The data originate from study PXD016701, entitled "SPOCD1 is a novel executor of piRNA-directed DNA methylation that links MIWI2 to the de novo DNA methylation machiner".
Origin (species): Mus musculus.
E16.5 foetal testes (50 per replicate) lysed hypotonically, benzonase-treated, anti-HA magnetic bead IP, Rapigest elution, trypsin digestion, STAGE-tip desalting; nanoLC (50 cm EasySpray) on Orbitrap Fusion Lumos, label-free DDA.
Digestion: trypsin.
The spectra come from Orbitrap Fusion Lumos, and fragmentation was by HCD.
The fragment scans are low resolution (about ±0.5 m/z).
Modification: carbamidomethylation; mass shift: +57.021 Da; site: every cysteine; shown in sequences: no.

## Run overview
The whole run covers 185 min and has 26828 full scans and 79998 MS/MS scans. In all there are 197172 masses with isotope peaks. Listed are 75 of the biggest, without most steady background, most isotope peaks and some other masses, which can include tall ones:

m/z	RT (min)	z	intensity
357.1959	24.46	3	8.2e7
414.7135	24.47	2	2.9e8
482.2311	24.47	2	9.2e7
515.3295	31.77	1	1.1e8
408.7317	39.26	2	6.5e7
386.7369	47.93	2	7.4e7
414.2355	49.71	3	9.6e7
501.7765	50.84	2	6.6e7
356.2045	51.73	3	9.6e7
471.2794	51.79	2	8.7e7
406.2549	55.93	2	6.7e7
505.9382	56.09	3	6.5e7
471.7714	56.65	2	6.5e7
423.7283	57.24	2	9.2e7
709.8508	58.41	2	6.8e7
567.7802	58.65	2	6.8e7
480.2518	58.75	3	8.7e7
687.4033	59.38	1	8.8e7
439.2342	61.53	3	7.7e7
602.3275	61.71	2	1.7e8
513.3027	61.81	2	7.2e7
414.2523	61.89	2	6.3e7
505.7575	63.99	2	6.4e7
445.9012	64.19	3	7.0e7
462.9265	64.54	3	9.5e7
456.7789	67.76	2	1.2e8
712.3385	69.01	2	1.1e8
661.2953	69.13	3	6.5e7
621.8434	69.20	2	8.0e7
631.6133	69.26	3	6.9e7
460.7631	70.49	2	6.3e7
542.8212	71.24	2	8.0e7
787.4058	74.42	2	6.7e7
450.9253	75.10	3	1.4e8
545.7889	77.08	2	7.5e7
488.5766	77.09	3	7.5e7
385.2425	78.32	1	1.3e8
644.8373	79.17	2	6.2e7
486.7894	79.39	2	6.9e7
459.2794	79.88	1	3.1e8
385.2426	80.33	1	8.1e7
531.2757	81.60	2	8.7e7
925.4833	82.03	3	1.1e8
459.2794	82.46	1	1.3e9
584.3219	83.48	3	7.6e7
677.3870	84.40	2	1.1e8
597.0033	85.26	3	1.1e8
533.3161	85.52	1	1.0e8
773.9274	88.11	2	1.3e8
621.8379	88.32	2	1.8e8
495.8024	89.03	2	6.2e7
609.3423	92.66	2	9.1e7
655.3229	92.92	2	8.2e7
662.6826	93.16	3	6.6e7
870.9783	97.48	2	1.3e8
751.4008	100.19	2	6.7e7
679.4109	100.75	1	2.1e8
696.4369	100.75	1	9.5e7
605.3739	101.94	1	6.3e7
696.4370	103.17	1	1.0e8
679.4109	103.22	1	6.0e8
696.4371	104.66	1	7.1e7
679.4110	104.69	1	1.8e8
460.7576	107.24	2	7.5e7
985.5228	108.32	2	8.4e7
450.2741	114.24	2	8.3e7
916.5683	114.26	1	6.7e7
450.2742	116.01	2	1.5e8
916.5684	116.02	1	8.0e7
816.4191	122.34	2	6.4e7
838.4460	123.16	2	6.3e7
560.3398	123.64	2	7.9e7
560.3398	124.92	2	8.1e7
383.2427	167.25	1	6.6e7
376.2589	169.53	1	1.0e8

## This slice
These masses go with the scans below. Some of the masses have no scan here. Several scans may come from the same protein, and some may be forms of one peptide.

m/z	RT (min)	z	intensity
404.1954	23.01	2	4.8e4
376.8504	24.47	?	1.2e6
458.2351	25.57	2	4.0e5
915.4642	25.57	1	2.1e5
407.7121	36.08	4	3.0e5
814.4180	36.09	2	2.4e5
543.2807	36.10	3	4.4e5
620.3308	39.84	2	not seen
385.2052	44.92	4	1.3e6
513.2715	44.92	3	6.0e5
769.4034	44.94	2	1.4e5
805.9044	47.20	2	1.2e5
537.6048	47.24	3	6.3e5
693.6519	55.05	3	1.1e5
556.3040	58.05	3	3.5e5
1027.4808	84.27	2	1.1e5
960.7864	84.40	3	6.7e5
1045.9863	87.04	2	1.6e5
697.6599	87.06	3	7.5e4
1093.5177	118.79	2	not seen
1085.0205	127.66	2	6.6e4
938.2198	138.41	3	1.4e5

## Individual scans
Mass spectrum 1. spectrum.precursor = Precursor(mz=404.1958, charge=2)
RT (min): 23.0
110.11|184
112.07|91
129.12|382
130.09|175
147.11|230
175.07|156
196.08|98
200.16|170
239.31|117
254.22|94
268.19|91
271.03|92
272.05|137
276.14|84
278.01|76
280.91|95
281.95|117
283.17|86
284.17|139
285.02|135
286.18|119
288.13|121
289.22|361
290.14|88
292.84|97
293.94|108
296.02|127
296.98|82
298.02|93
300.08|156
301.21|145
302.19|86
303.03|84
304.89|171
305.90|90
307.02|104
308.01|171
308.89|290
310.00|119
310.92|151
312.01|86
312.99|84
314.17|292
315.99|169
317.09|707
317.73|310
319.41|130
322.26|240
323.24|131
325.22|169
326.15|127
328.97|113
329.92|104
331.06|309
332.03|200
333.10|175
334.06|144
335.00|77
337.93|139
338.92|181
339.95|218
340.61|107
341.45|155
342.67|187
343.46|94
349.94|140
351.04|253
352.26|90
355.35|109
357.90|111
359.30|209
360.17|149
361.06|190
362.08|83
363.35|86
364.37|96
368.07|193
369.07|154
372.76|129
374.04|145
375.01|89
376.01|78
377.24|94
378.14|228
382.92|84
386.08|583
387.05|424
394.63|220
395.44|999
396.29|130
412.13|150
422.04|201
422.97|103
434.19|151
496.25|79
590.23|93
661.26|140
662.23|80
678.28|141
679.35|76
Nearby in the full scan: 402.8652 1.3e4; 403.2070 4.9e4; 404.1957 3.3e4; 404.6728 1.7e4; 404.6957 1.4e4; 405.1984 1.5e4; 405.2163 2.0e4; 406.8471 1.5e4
Ion assignments: 147.11 y_1; 317.09 y_3; 200.16 b_2; 661.26 b_6; 129.12 y_1-H2O; 395.44 precursor-H2O++
Best candidate: KACMLGQ (confidence 0.90)
Protein: Hexokinase-4 (Gck, P52792)

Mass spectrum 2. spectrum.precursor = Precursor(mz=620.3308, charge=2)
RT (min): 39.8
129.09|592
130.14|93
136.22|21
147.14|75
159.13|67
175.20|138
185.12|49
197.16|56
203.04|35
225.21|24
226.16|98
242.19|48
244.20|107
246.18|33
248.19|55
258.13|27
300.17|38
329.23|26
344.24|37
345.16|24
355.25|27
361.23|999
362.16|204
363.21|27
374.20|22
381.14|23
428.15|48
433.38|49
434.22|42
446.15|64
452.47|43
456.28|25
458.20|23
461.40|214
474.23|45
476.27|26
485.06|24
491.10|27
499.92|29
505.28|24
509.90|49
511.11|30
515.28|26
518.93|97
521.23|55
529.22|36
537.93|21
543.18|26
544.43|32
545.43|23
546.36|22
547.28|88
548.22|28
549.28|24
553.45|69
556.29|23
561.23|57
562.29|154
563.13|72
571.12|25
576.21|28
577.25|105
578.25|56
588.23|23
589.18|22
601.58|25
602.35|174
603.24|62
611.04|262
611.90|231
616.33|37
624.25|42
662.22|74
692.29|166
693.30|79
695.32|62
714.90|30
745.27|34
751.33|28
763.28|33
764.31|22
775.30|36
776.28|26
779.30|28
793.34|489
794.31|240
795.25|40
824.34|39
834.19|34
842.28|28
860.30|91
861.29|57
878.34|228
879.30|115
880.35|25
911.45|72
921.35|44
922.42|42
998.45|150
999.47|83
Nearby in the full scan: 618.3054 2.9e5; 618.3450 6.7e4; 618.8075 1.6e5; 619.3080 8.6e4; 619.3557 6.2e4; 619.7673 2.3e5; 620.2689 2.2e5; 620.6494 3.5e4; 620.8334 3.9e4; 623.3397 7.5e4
Ion assignments: 147.14 y_1; 246.18 y_2; 374.20 y_3; 461.40 y_4; 695.32 y_6; 824.34 y_7; 911.45 y_8; 998.45 y_9; 242.19 b_2; 329.23 b_3; 616.33 b_6; 779.30 b_7; 129.09 y_1-H2O; 225.21 b_2-NH3; 547.28 b_10++ or y_10-H2O++; 136.22 imm Y; 999.47 y_9 isotope
Best candidate: KLSSEAYSQVK (confidence 0.99)
Protein: RNA cytosine C(5)-methyltransferase NSUN2 (Nsun2, Q1HFZ0)

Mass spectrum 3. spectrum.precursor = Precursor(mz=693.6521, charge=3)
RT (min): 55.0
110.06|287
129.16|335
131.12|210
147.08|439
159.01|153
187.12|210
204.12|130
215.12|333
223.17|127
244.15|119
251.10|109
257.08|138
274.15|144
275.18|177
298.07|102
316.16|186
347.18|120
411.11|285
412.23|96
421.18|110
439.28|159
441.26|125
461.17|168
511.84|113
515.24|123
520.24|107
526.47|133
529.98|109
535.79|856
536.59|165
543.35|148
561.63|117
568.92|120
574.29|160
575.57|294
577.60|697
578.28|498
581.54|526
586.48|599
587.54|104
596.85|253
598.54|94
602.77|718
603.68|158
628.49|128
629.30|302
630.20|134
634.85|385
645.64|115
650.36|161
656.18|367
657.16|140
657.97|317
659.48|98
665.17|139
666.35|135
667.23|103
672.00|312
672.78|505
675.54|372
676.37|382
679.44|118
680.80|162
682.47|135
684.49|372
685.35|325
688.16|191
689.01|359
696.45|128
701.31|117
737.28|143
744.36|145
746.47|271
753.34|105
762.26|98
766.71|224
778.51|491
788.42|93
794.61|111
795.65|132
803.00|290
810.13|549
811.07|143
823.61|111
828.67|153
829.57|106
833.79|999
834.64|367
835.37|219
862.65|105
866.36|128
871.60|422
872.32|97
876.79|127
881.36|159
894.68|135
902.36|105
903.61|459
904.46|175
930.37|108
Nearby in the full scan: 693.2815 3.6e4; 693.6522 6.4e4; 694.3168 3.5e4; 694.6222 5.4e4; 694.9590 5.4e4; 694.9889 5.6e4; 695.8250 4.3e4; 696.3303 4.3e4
Ion assignments: 147.08 y_1; 275.18 y_3; 461.17 y_5; 574.29 y_6; 737.28 y_7; 575.57 y_10++; 778.51 y_13++; 903.61 y_15++; 656.18 y_16+++; 274.15 b_2; 411.11 b_3; 930.37 b_7; 672.00 b_10++; 753.34 b_11++; 810.13 b_12++; 129.16 y_1-H2O; 110.06 imm H; 412.23 b_3 isotope
Best candidate: LCHLYQDHM(+15.99)QYIGEGAK (confidence 0.99)
Protein: Protein Wnt-5a (Wnt5a, P22725)

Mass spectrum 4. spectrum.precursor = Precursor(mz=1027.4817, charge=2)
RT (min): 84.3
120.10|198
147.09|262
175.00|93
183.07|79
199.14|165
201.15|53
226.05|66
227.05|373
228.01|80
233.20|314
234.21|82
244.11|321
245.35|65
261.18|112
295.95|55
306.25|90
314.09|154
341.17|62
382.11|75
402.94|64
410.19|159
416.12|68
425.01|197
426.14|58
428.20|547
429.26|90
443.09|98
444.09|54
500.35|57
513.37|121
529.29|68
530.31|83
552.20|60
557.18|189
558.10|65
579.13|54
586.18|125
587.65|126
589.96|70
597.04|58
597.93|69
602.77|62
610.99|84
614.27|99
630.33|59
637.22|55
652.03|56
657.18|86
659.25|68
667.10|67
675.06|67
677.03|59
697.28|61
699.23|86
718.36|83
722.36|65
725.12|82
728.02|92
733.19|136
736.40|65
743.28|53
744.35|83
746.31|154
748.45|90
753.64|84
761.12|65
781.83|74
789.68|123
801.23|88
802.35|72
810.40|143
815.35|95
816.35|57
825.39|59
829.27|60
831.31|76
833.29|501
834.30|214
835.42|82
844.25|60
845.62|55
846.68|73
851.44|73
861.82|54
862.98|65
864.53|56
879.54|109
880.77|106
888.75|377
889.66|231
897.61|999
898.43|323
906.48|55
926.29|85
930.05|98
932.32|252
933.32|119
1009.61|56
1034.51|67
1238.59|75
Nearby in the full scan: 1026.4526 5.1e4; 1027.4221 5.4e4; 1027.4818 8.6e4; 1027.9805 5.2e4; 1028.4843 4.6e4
Ion assignments: 147.09 y_1; 244.11 y_2; 428.20 y_4; 529.29 y_5; 586.18 y_6; 746.31 y_7; 833.29 y_8; 932.32 y_9; 897.61 y_17++; 261.18 b_2; 226.05 y_2-H2O; 227.05 y_2-NH3; 314.09 y_3-NH3; 410.19 y_4-H2O; 815.35 y_8-H2O; 233.20 a_2; 429.26 y_4 isotope; 834.30 y_8 isotope; 933.32 y_9 isotope
Best candidate: FLPESENGFTVSCGTPSPK (confidence 0.99)
Protein: Signal peptide, CUB and EGF-like domain-containing protein 3 (Scube3, Q66PY1)

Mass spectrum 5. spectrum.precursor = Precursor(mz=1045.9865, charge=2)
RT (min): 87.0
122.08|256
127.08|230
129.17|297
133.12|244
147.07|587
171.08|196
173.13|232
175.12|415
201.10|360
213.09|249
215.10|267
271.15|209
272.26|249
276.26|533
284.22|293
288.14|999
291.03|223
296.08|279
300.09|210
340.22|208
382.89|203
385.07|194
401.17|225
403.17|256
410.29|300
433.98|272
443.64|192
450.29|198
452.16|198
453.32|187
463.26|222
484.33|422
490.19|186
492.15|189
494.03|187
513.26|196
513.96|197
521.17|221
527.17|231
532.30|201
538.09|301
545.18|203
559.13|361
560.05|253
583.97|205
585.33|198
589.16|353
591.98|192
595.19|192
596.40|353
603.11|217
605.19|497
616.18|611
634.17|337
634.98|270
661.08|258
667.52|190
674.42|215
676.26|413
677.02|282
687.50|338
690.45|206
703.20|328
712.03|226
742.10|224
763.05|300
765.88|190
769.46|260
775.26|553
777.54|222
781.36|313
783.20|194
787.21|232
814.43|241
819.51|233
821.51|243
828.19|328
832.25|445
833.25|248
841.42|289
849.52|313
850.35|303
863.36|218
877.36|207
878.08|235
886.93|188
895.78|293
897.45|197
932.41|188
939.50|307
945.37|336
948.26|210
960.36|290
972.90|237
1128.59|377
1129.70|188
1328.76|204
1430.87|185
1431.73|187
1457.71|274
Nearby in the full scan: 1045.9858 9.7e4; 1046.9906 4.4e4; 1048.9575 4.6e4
Ion assignments: 175.12 y_1; 288.14 y_2; 403.17 y_3; 605.19 y_5; 676.26 y_6; 775.26 y_7; 960.36 y_9; 1128.59 y_11; 1328.76 y_13; 1457.71 y_14; 886.93 y_17++; 433.98 b_4; 521.17 b_5; 634.17 b_6; 763.05 b_7; 271.15 y_2-NH3; 385.07 y_3-H2O; 616.18 b_6-H2O; 832.25 b_8-H2O; 945.37 b_9-H2O; 291.03 a_3; 833.25 b_8-H2O isotope; 1129.70 y_11 isotope
Best candidate: ACSDSLESIPAGQVASDDLR (confidence 0.99)
Protein: Nischarin (Nisch, Q80TM9)

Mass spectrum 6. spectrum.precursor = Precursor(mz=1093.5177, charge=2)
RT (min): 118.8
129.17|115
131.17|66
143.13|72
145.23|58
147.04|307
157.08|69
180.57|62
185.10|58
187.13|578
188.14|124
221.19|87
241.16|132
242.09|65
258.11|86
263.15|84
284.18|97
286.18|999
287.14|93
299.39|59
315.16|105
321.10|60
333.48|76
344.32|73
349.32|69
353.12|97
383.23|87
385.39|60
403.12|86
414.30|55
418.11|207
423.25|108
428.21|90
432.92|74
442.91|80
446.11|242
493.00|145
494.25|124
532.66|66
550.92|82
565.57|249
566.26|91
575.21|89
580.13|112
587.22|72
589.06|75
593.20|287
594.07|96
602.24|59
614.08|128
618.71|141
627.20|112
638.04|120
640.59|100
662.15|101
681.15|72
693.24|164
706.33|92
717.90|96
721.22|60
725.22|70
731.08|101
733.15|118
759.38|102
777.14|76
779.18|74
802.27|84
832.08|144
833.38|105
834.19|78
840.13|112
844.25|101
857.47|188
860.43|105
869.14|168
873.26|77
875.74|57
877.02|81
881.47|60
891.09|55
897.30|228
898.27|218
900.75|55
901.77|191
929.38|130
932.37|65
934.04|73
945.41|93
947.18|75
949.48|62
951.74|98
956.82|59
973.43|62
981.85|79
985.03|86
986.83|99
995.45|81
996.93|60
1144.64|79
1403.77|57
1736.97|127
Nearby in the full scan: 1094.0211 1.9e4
Ion assignments: 147.04 y_1; 493.00 y_4; 580.13 y_5; 693.24 y_6; 840.13 y_7; 897.30 y_8; 187.13 b_2; 286.18 b_3; 385.39 b_4; 129.17 y_1-H2O; 315.16 y_3-H2O; 802.27 a_9; 949.48 a_10; 258.11 a_3 or y_2-H2O
Best candidate: DAVVPSGGFFPTIGM(+15.99)LSCGEK picked at isotope +1 (confidence 0.98)
Protein: SPRY domain containing 3 (Spryd3, E9Q9B3)

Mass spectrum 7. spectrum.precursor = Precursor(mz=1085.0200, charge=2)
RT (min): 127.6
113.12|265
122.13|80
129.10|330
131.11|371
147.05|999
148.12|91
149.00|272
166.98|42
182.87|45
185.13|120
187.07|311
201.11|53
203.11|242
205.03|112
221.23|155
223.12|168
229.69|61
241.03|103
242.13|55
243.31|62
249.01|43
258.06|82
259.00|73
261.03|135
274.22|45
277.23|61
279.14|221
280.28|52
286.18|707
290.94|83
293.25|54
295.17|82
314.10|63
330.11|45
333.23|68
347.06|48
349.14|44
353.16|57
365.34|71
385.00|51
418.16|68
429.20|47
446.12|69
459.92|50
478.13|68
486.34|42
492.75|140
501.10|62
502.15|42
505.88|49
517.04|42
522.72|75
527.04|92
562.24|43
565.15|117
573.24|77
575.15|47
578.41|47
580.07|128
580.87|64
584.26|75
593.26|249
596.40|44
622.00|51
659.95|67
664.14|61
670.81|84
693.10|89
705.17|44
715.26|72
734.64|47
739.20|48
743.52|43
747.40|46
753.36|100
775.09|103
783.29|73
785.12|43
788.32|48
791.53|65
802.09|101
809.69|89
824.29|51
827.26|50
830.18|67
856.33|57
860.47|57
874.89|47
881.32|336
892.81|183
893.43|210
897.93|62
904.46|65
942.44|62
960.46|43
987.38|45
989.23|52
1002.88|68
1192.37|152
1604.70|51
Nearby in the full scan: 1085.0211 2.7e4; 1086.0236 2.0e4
Ion assignments: 147.05 y_1; 333.23 y_3; 580.07 y_5; 693.10 y_6; 824.29 y_7; 881.32 y_8; 1192.37 y_11; 670.81 y_12++; 892.81 y_17++; 942.44 y_18++; 187.07 b_2; 286.18 b_3; 129.10 y_1-H2O; 562.24 y_5-H2O; 258.06 a_3 or y_2-H2O
Best candidate: DAVVPSGGFFPTIGMLSCGEK (confidence 0.99)
Protein: SPRY domain containing 3 (Spryd3, E9Q9B3)

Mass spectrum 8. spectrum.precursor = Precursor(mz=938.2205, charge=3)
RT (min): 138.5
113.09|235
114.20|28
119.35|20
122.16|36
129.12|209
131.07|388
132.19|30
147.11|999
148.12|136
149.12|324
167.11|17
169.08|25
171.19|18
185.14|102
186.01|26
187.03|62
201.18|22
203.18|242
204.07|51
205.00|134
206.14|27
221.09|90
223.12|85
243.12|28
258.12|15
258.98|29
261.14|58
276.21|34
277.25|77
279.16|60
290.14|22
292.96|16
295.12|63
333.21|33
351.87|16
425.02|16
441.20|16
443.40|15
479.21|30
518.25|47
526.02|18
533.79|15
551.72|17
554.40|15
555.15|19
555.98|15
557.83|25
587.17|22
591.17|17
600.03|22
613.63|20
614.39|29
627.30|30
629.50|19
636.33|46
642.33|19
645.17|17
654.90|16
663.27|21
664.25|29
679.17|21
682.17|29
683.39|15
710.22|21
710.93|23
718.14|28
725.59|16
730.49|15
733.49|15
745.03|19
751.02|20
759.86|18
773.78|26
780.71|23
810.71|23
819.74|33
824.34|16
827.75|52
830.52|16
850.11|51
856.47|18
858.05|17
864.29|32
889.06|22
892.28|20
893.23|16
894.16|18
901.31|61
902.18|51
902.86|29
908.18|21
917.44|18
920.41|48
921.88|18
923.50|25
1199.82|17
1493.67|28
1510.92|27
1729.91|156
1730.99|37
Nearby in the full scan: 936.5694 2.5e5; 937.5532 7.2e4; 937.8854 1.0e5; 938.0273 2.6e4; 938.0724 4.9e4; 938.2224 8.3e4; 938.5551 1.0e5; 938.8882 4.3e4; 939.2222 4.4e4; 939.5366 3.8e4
Ion assignments: no ion series assigned
Best candidate: none found

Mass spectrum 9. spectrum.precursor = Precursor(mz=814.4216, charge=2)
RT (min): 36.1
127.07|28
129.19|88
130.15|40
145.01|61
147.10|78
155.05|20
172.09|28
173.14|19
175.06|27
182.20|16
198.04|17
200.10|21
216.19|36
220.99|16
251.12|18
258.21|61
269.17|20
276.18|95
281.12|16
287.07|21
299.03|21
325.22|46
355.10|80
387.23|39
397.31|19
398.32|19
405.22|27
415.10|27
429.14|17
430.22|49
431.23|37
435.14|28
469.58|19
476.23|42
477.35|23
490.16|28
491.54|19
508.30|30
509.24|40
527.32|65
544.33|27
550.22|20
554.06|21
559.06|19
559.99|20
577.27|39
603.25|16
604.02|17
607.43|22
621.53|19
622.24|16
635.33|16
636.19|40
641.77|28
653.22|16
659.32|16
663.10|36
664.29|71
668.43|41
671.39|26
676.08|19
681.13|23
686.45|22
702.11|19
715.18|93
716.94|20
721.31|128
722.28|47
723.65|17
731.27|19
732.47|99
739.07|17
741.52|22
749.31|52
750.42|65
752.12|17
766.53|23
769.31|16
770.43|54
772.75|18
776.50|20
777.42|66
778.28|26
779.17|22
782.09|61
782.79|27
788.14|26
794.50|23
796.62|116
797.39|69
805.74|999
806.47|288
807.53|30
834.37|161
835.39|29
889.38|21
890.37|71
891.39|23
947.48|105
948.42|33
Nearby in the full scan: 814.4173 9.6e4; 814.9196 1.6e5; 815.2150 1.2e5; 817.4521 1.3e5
Ion assignments: 147.10 y_1; 276.18 y_2; 405.22 y_3; 476.23 y_4; 577.27 y_5; 721.31 y_7; 834.37 y_8; 947.48 y_9; 715.18 y_13++; 200.10 b_2; 287.07 b_3; 544.33 b_5; 794.50 b_7; 129.19 y_1-H2O; 258.21 y_2-H2O; 527.32 b_5-NH3; 777.42 b_7-NH3; 889.38 b_8-H2O; 890.37 b_8-NH3; 732.47 b_14-H2O++; 172.09 a_2; 805.74 precursor-H2O++; 722.28 y_7 isotope; 778.28 b_7-NH3 isotope; 835.39 y_8 isotope; 891.39 b_8-NH3 isotope; 948.42 y_9 isotope
Best candidate: QASKEHLLGSTAEEK (confidence 0.90)
Protein: Eukaryotic translation elongation factor 1 epsilon-1 (Eef1e1, Q9D1M4)

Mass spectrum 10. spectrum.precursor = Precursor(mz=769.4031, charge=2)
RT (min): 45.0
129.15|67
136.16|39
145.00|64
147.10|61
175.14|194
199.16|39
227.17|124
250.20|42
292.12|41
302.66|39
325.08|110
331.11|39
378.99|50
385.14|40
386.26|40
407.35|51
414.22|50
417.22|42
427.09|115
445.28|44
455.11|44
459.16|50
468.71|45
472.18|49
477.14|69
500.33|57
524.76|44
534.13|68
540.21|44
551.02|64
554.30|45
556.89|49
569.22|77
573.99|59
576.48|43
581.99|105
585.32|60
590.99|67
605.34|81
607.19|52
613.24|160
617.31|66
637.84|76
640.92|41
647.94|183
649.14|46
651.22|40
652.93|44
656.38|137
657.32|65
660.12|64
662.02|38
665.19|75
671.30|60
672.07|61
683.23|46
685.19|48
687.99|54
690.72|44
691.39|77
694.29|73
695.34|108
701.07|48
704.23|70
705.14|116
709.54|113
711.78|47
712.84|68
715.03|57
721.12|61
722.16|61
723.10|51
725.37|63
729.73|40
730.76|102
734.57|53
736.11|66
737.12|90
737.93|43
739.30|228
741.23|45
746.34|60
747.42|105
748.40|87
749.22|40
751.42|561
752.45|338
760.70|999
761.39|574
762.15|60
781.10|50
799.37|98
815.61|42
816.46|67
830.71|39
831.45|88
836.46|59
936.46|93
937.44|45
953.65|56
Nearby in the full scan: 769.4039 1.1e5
Ion assignments: 175.14 y_1; 331.11 y_2; 459.16 y_4; 816.46 y_7; 656.38 y_11++; 227.17 b_2; 472.18 b_4; 585.32 b_5; 836.46 b_7; 799.37 y_7-NH3; 936.46 y_8-NH3; 581.99 y_10-H2O++; 199.16 a_2; 760.70 precursor-H2O++; 761.39 precursor-NH3++; 937.44 y_8-NH3 isotope
Best candidate: ILMNLHNNEAGRR (confidence 0.99)
Protein: Protein Wnt-5a (Wnt5a, P22725)

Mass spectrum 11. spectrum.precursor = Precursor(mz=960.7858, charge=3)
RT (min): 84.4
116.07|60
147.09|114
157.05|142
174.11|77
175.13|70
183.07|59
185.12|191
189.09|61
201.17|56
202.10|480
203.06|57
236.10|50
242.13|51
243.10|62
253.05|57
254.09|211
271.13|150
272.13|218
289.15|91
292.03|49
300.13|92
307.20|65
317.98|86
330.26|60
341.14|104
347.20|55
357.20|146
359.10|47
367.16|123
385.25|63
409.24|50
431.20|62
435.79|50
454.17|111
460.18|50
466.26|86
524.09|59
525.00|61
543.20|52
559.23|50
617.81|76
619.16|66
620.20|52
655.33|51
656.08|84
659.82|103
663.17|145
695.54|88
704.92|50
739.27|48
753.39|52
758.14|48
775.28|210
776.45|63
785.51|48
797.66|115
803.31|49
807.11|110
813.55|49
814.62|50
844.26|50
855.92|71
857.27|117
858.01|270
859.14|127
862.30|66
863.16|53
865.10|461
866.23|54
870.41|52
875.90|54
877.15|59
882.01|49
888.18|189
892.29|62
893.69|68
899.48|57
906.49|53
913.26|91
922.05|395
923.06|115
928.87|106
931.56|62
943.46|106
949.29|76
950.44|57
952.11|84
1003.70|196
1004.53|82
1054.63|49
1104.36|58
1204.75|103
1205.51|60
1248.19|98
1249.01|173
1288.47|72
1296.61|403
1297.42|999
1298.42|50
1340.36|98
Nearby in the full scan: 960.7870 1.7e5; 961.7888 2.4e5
Ion assignments: 347.20 y_3; 775.28 y_7; 931.56 y_8; 466.26 y_8++; 663.17 y_11++; 807.11 y_13++; 922.05 y_15++; 1003.70 y_16++; 1204.75 y_20++; 1248.19 y_21++; 1296.61 y_22++; 865.10 y_22+++; 1340.36 y_23++; 202.10 b_2; 289.15 b_3; 157.05 y_1-H2O; 185.12 b_2-NH3; 271.13 b_3-H2O; 272.13 b_3-NH3; 543.20 b_6-NH3; 655.33 b_7-H2O; 857.27 y_14++ or b_9-H2O; 776.45 y_7 isotope
Best candidate: NSSPSSITTYETCQTYERPIAFTAR (confidence 0.99)
Protein: Signal peptide, CUB and EGF-like domain-containing protein 3 (Scube3, Q66PY1)

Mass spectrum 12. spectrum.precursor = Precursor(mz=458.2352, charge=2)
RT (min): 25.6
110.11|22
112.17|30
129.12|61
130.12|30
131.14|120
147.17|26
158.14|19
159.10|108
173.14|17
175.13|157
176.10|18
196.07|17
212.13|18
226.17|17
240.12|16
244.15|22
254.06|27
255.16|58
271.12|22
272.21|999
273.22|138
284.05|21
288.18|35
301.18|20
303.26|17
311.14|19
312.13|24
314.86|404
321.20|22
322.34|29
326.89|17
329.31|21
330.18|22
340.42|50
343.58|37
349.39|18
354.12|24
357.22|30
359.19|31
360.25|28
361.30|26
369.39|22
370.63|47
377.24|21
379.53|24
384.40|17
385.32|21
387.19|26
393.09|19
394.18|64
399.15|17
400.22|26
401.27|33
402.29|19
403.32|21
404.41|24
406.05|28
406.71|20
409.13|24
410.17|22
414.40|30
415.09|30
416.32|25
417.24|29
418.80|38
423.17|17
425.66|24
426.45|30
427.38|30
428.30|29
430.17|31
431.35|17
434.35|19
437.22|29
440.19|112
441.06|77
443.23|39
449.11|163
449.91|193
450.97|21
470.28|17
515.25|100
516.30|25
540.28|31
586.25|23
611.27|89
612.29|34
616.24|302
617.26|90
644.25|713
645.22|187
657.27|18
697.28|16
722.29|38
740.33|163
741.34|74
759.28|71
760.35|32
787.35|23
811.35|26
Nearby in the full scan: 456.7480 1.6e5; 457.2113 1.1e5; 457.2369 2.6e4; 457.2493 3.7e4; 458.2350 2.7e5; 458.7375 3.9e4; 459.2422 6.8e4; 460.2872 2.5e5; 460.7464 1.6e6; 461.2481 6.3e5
Ion assignments: 175.13 y_1; 272.21 y_2; 401.27 y_3; 314.86 y_5++; 159.10 b_2; 288.18 b_3; 359.19 b_4; 515.25 b_5; 644.25 b_6; 255.16 y_2-NH3; 540.28 y_4-NH3; 611.27 y_5-NH3; 740.33 y_6-NH3; 131.14 a_2; 449.11 precursor-H2O++; 516.30 b_5 isotope; 612.29 y_5-NH3 isotope; 645.22 b_6 isotope
Best candidate: SAEAREPR (confidence 0.99)
Protein: RNA cytosine C(5)-methyltransferase NSUN2 (Nsun2, Q1HFZ0)

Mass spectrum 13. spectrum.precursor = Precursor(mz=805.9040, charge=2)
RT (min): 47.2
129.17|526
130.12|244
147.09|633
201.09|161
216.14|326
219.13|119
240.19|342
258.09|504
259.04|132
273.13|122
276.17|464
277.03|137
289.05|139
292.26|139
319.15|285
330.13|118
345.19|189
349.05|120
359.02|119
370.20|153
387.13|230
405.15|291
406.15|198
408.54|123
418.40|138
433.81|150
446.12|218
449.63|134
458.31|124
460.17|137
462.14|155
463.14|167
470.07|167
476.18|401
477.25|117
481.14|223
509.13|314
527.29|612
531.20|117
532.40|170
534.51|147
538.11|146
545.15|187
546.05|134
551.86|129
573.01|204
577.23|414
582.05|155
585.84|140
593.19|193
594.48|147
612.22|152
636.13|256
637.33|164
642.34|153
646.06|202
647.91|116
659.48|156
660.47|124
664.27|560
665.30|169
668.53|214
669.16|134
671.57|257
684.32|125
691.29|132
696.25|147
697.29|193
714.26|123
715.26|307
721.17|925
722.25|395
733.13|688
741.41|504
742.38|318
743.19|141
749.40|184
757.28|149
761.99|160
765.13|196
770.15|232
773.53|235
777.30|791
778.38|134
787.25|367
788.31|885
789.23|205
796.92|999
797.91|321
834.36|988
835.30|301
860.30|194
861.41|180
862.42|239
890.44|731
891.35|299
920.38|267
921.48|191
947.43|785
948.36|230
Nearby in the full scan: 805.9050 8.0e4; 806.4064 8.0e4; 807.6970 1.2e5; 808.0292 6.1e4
Relative to scan 9, the neutral mass is about 17.04 Da lighter. Shared peaks include scan 9's y_1, y_2, y_3, y_4, y_5, y_7, y_8 and y_9. Shifted by that mass: scan 9's b_5 to 527.29, b_7 to 777.30.
Ion assignments: 147.09 y_1; 276.17 y_2; 405.15 y_3; 476.18 y_4; 577.23 y_5; 721.17 y_7; 834.36 y_8; 947.43 y_9; 527.29 b_5; 777.30 b_7; 890.44 b_8; 387.13 y_3-H2O; 370.20 a_4; 664.27 y_6 or b_6; 796.92 precursor-H2O++; 477.25 y_4 isotope; 722.25 y_7 isotope; 778.38 b_7 isotope; 835.30 y_8 isotope; 891.35 b_8 isotope; 948.36 y_9 isotope
Best candidate: (-17.03)-QASKEHLLGSTAEEK (confidence 0.99)
Protein: Eukaryotic translation elongation factor 1 epsilon-1 (Eef1e1, Q9D1M4)

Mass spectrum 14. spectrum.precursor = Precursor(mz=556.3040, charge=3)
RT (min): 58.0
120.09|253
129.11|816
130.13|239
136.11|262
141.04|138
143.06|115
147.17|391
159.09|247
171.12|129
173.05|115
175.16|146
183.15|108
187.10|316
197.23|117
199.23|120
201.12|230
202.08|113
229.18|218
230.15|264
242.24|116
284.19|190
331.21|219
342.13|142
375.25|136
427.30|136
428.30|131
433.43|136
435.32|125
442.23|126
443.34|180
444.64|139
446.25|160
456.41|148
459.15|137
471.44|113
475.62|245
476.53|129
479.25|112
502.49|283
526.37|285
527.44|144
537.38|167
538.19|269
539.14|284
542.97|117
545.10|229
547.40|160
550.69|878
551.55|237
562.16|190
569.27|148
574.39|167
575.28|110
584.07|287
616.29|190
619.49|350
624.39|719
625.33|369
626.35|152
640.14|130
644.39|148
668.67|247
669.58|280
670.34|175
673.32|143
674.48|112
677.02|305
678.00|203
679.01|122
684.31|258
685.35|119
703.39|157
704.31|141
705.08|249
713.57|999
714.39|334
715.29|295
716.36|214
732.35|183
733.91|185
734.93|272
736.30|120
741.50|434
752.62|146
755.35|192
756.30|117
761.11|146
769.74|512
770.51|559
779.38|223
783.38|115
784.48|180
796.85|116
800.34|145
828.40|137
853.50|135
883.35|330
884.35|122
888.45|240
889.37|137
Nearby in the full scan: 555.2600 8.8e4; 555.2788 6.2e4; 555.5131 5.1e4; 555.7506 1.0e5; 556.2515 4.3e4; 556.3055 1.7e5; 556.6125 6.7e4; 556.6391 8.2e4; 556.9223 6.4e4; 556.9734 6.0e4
Relative to scan 2, this peptide measures about 427.24 Da heavier. The peaks in common include scan 2's b_2, b_6, b_7 and y_1. Shifted by that mass: that scan's y_2 to 673.32 (y_6 here), y_4 to 888.45 (y_8 here).
Ion assignments: 147.17 y_1; 331.21 y_3; 446.25 y_4; 574.39 y_5; 673.32 y_6; 888.45 y_8; 526.37 y_9++; 713.57 y_13++; 769.74 y_14++; 242.24 b_2; 616.29 b_6; 779.38 b_7; 547.40 b_10++; 129.11 y_1-H2O; 761.11 b_14++ or y_14-H2O++; 550.69 precursor-H2O+++; 136.11 imm Y; 889.37 y_8 isotope
Best candidate: KLSSEAYSQVKDLAK (confidence 0.99)
Protein: RNA cytosine C(5)-methyltransferase NSUN2 (Nsun2, Q1HFZ0)

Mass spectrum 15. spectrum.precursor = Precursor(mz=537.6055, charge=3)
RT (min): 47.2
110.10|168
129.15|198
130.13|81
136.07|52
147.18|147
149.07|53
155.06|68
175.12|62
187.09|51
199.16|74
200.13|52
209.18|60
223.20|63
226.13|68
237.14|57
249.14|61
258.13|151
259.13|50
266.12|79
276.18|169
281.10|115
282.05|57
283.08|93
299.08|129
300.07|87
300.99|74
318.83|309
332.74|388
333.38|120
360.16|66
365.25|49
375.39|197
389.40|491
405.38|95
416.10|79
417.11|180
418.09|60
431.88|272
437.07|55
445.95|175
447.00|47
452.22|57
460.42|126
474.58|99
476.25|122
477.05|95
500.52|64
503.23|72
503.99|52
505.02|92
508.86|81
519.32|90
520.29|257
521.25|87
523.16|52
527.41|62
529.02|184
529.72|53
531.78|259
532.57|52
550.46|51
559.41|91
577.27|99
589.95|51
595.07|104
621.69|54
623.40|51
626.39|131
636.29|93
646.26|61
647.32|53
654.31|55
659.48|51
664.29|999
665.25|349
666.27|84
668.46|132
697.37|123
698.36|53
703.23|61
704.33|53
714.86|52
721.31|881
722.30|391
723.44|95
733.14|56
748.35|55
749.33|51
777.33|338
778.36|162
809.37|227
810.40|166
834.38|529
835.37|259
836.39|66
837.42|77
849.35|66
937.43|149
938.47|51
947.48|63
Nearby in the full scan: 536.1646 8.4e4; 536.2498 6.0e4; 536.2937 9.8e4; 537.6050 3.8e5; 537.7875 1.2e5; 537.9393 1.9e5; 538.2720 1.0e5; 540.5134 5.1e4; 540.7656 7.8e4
Same neutral mass as scan 13, at another charge and at about the same time. Shared peaks include that scan's b_7, y_1, y_2, y_4, y_5, y_7 and y_8.
Ion assignments: 147.18 y_1; 276.18 y_2; 476.25 y_4; 577.27 y_5; 721.31 y_7; 834.38 y_8; 714.86 y_13++; 777.33 b_7; 389.40 b_7++; 668.46 b_13++; 258.13 y_2-H2O; 508.86 b_10-H2O++; 559.41 b_11-H2O++; 155.06 a_2; 636.29 a_6; 332.74 b_6++ or y_6++; 445.95 b_8++ or b_13+++; 474.58 y_9++ or b_9++; 664.29 y_6 or b_6; 531.78 precursor-H2O+++; 110.10 imm H; 722.30 y_7 isotope; 778.36 b_7 isotope; 835.37 y_8 isotope
Best candidate: (-17.03)-QASKEHLLGSTAEEK (confidence 0.98)
Protein: Eukaryotic translation elongation factor 1 epsilon-1 (Eef1e1, Q9D1M4)

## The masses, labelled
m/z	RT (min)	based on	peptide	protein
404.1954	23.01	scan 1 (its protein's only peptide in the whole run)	KACMLGQ	Gck (rests on one peptide)
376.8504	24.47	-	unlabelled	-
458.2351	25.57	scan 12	SAEAREPR	Nsun2
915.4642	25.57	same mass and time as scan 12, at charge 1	SAEAREPR	Nsun2
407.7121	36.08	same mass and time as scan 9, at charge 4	QASKEHLLGSTAEEK	Eef1e1
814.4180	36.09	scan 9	QASKEHLLGSTAEEK	Eef1e1
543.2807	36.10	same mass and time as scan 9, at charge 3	QASKEHLLGSTAEEK	Eef1e1
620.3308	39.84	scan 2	KLSSEAYSQVK	Nsun2
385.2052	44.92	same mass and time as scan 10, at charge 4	ILMNLHNNEAGRR	Wnt5a
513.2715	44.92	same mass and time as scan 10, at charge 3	ILMNLHNNEAGRR	Wnt5a
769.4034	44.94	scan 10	ILMNLHNNEAGRR	Wnt5a
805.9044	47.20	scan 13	(-17.03)-QASKEHLLGSTAEEK	Eef1e1
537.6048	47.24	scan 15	(-17.03)-QASKEHLLGSTAEEK	Eef1e1
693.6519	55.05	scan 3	LCHLYQDHM(+15.99)QYIGEGAK	Wnt5a
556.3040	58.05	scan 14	KLSSEAYSQVKDLAK	Nsun2
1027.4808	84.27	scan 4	FLPESENGFTVSCGTPSPK	Scube3
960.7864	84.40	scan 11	NSSPSSITTYETCQTYERPIAFTAR	Scube3
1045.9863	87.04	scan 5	ACSDSLESIPAGQVASDDLR	Nisch
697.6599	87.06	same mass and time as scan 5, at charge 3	ACSDSLESIPAGQVASDDLR	Nisch
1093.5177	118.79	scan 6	DAVVPSGGFFPTIGM(+15.99)LSCGEK picked at isotope +1	Spryd3
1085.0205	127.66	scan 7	DAVVPSGGFFPTIGMLSCGEK	Spryd3
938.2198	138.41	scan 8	unlabelled	-

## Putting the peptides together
- Scans 2, 12 and 14: 3 peptides of RNA cytosine C(5)-methyltransferase NSUN2 (Nsun2, Q1HFZ0). These scans cover residues 446-453 and 639-653 of its 757 residues.
- Scans 3 and 10: 2 peptides of Protein Wnt-5a (Wnt5a, P22725). These scans cover residues 82-98 and 216-228 of its 380 residues.
- Scans 4 and 11: 2 peptides of Signal peptide, CUB and EGF-like domain-containing protein 3 (Scube3, Q66PY1). These scans cover residues 435-453 and 866-890 of its 993 residues.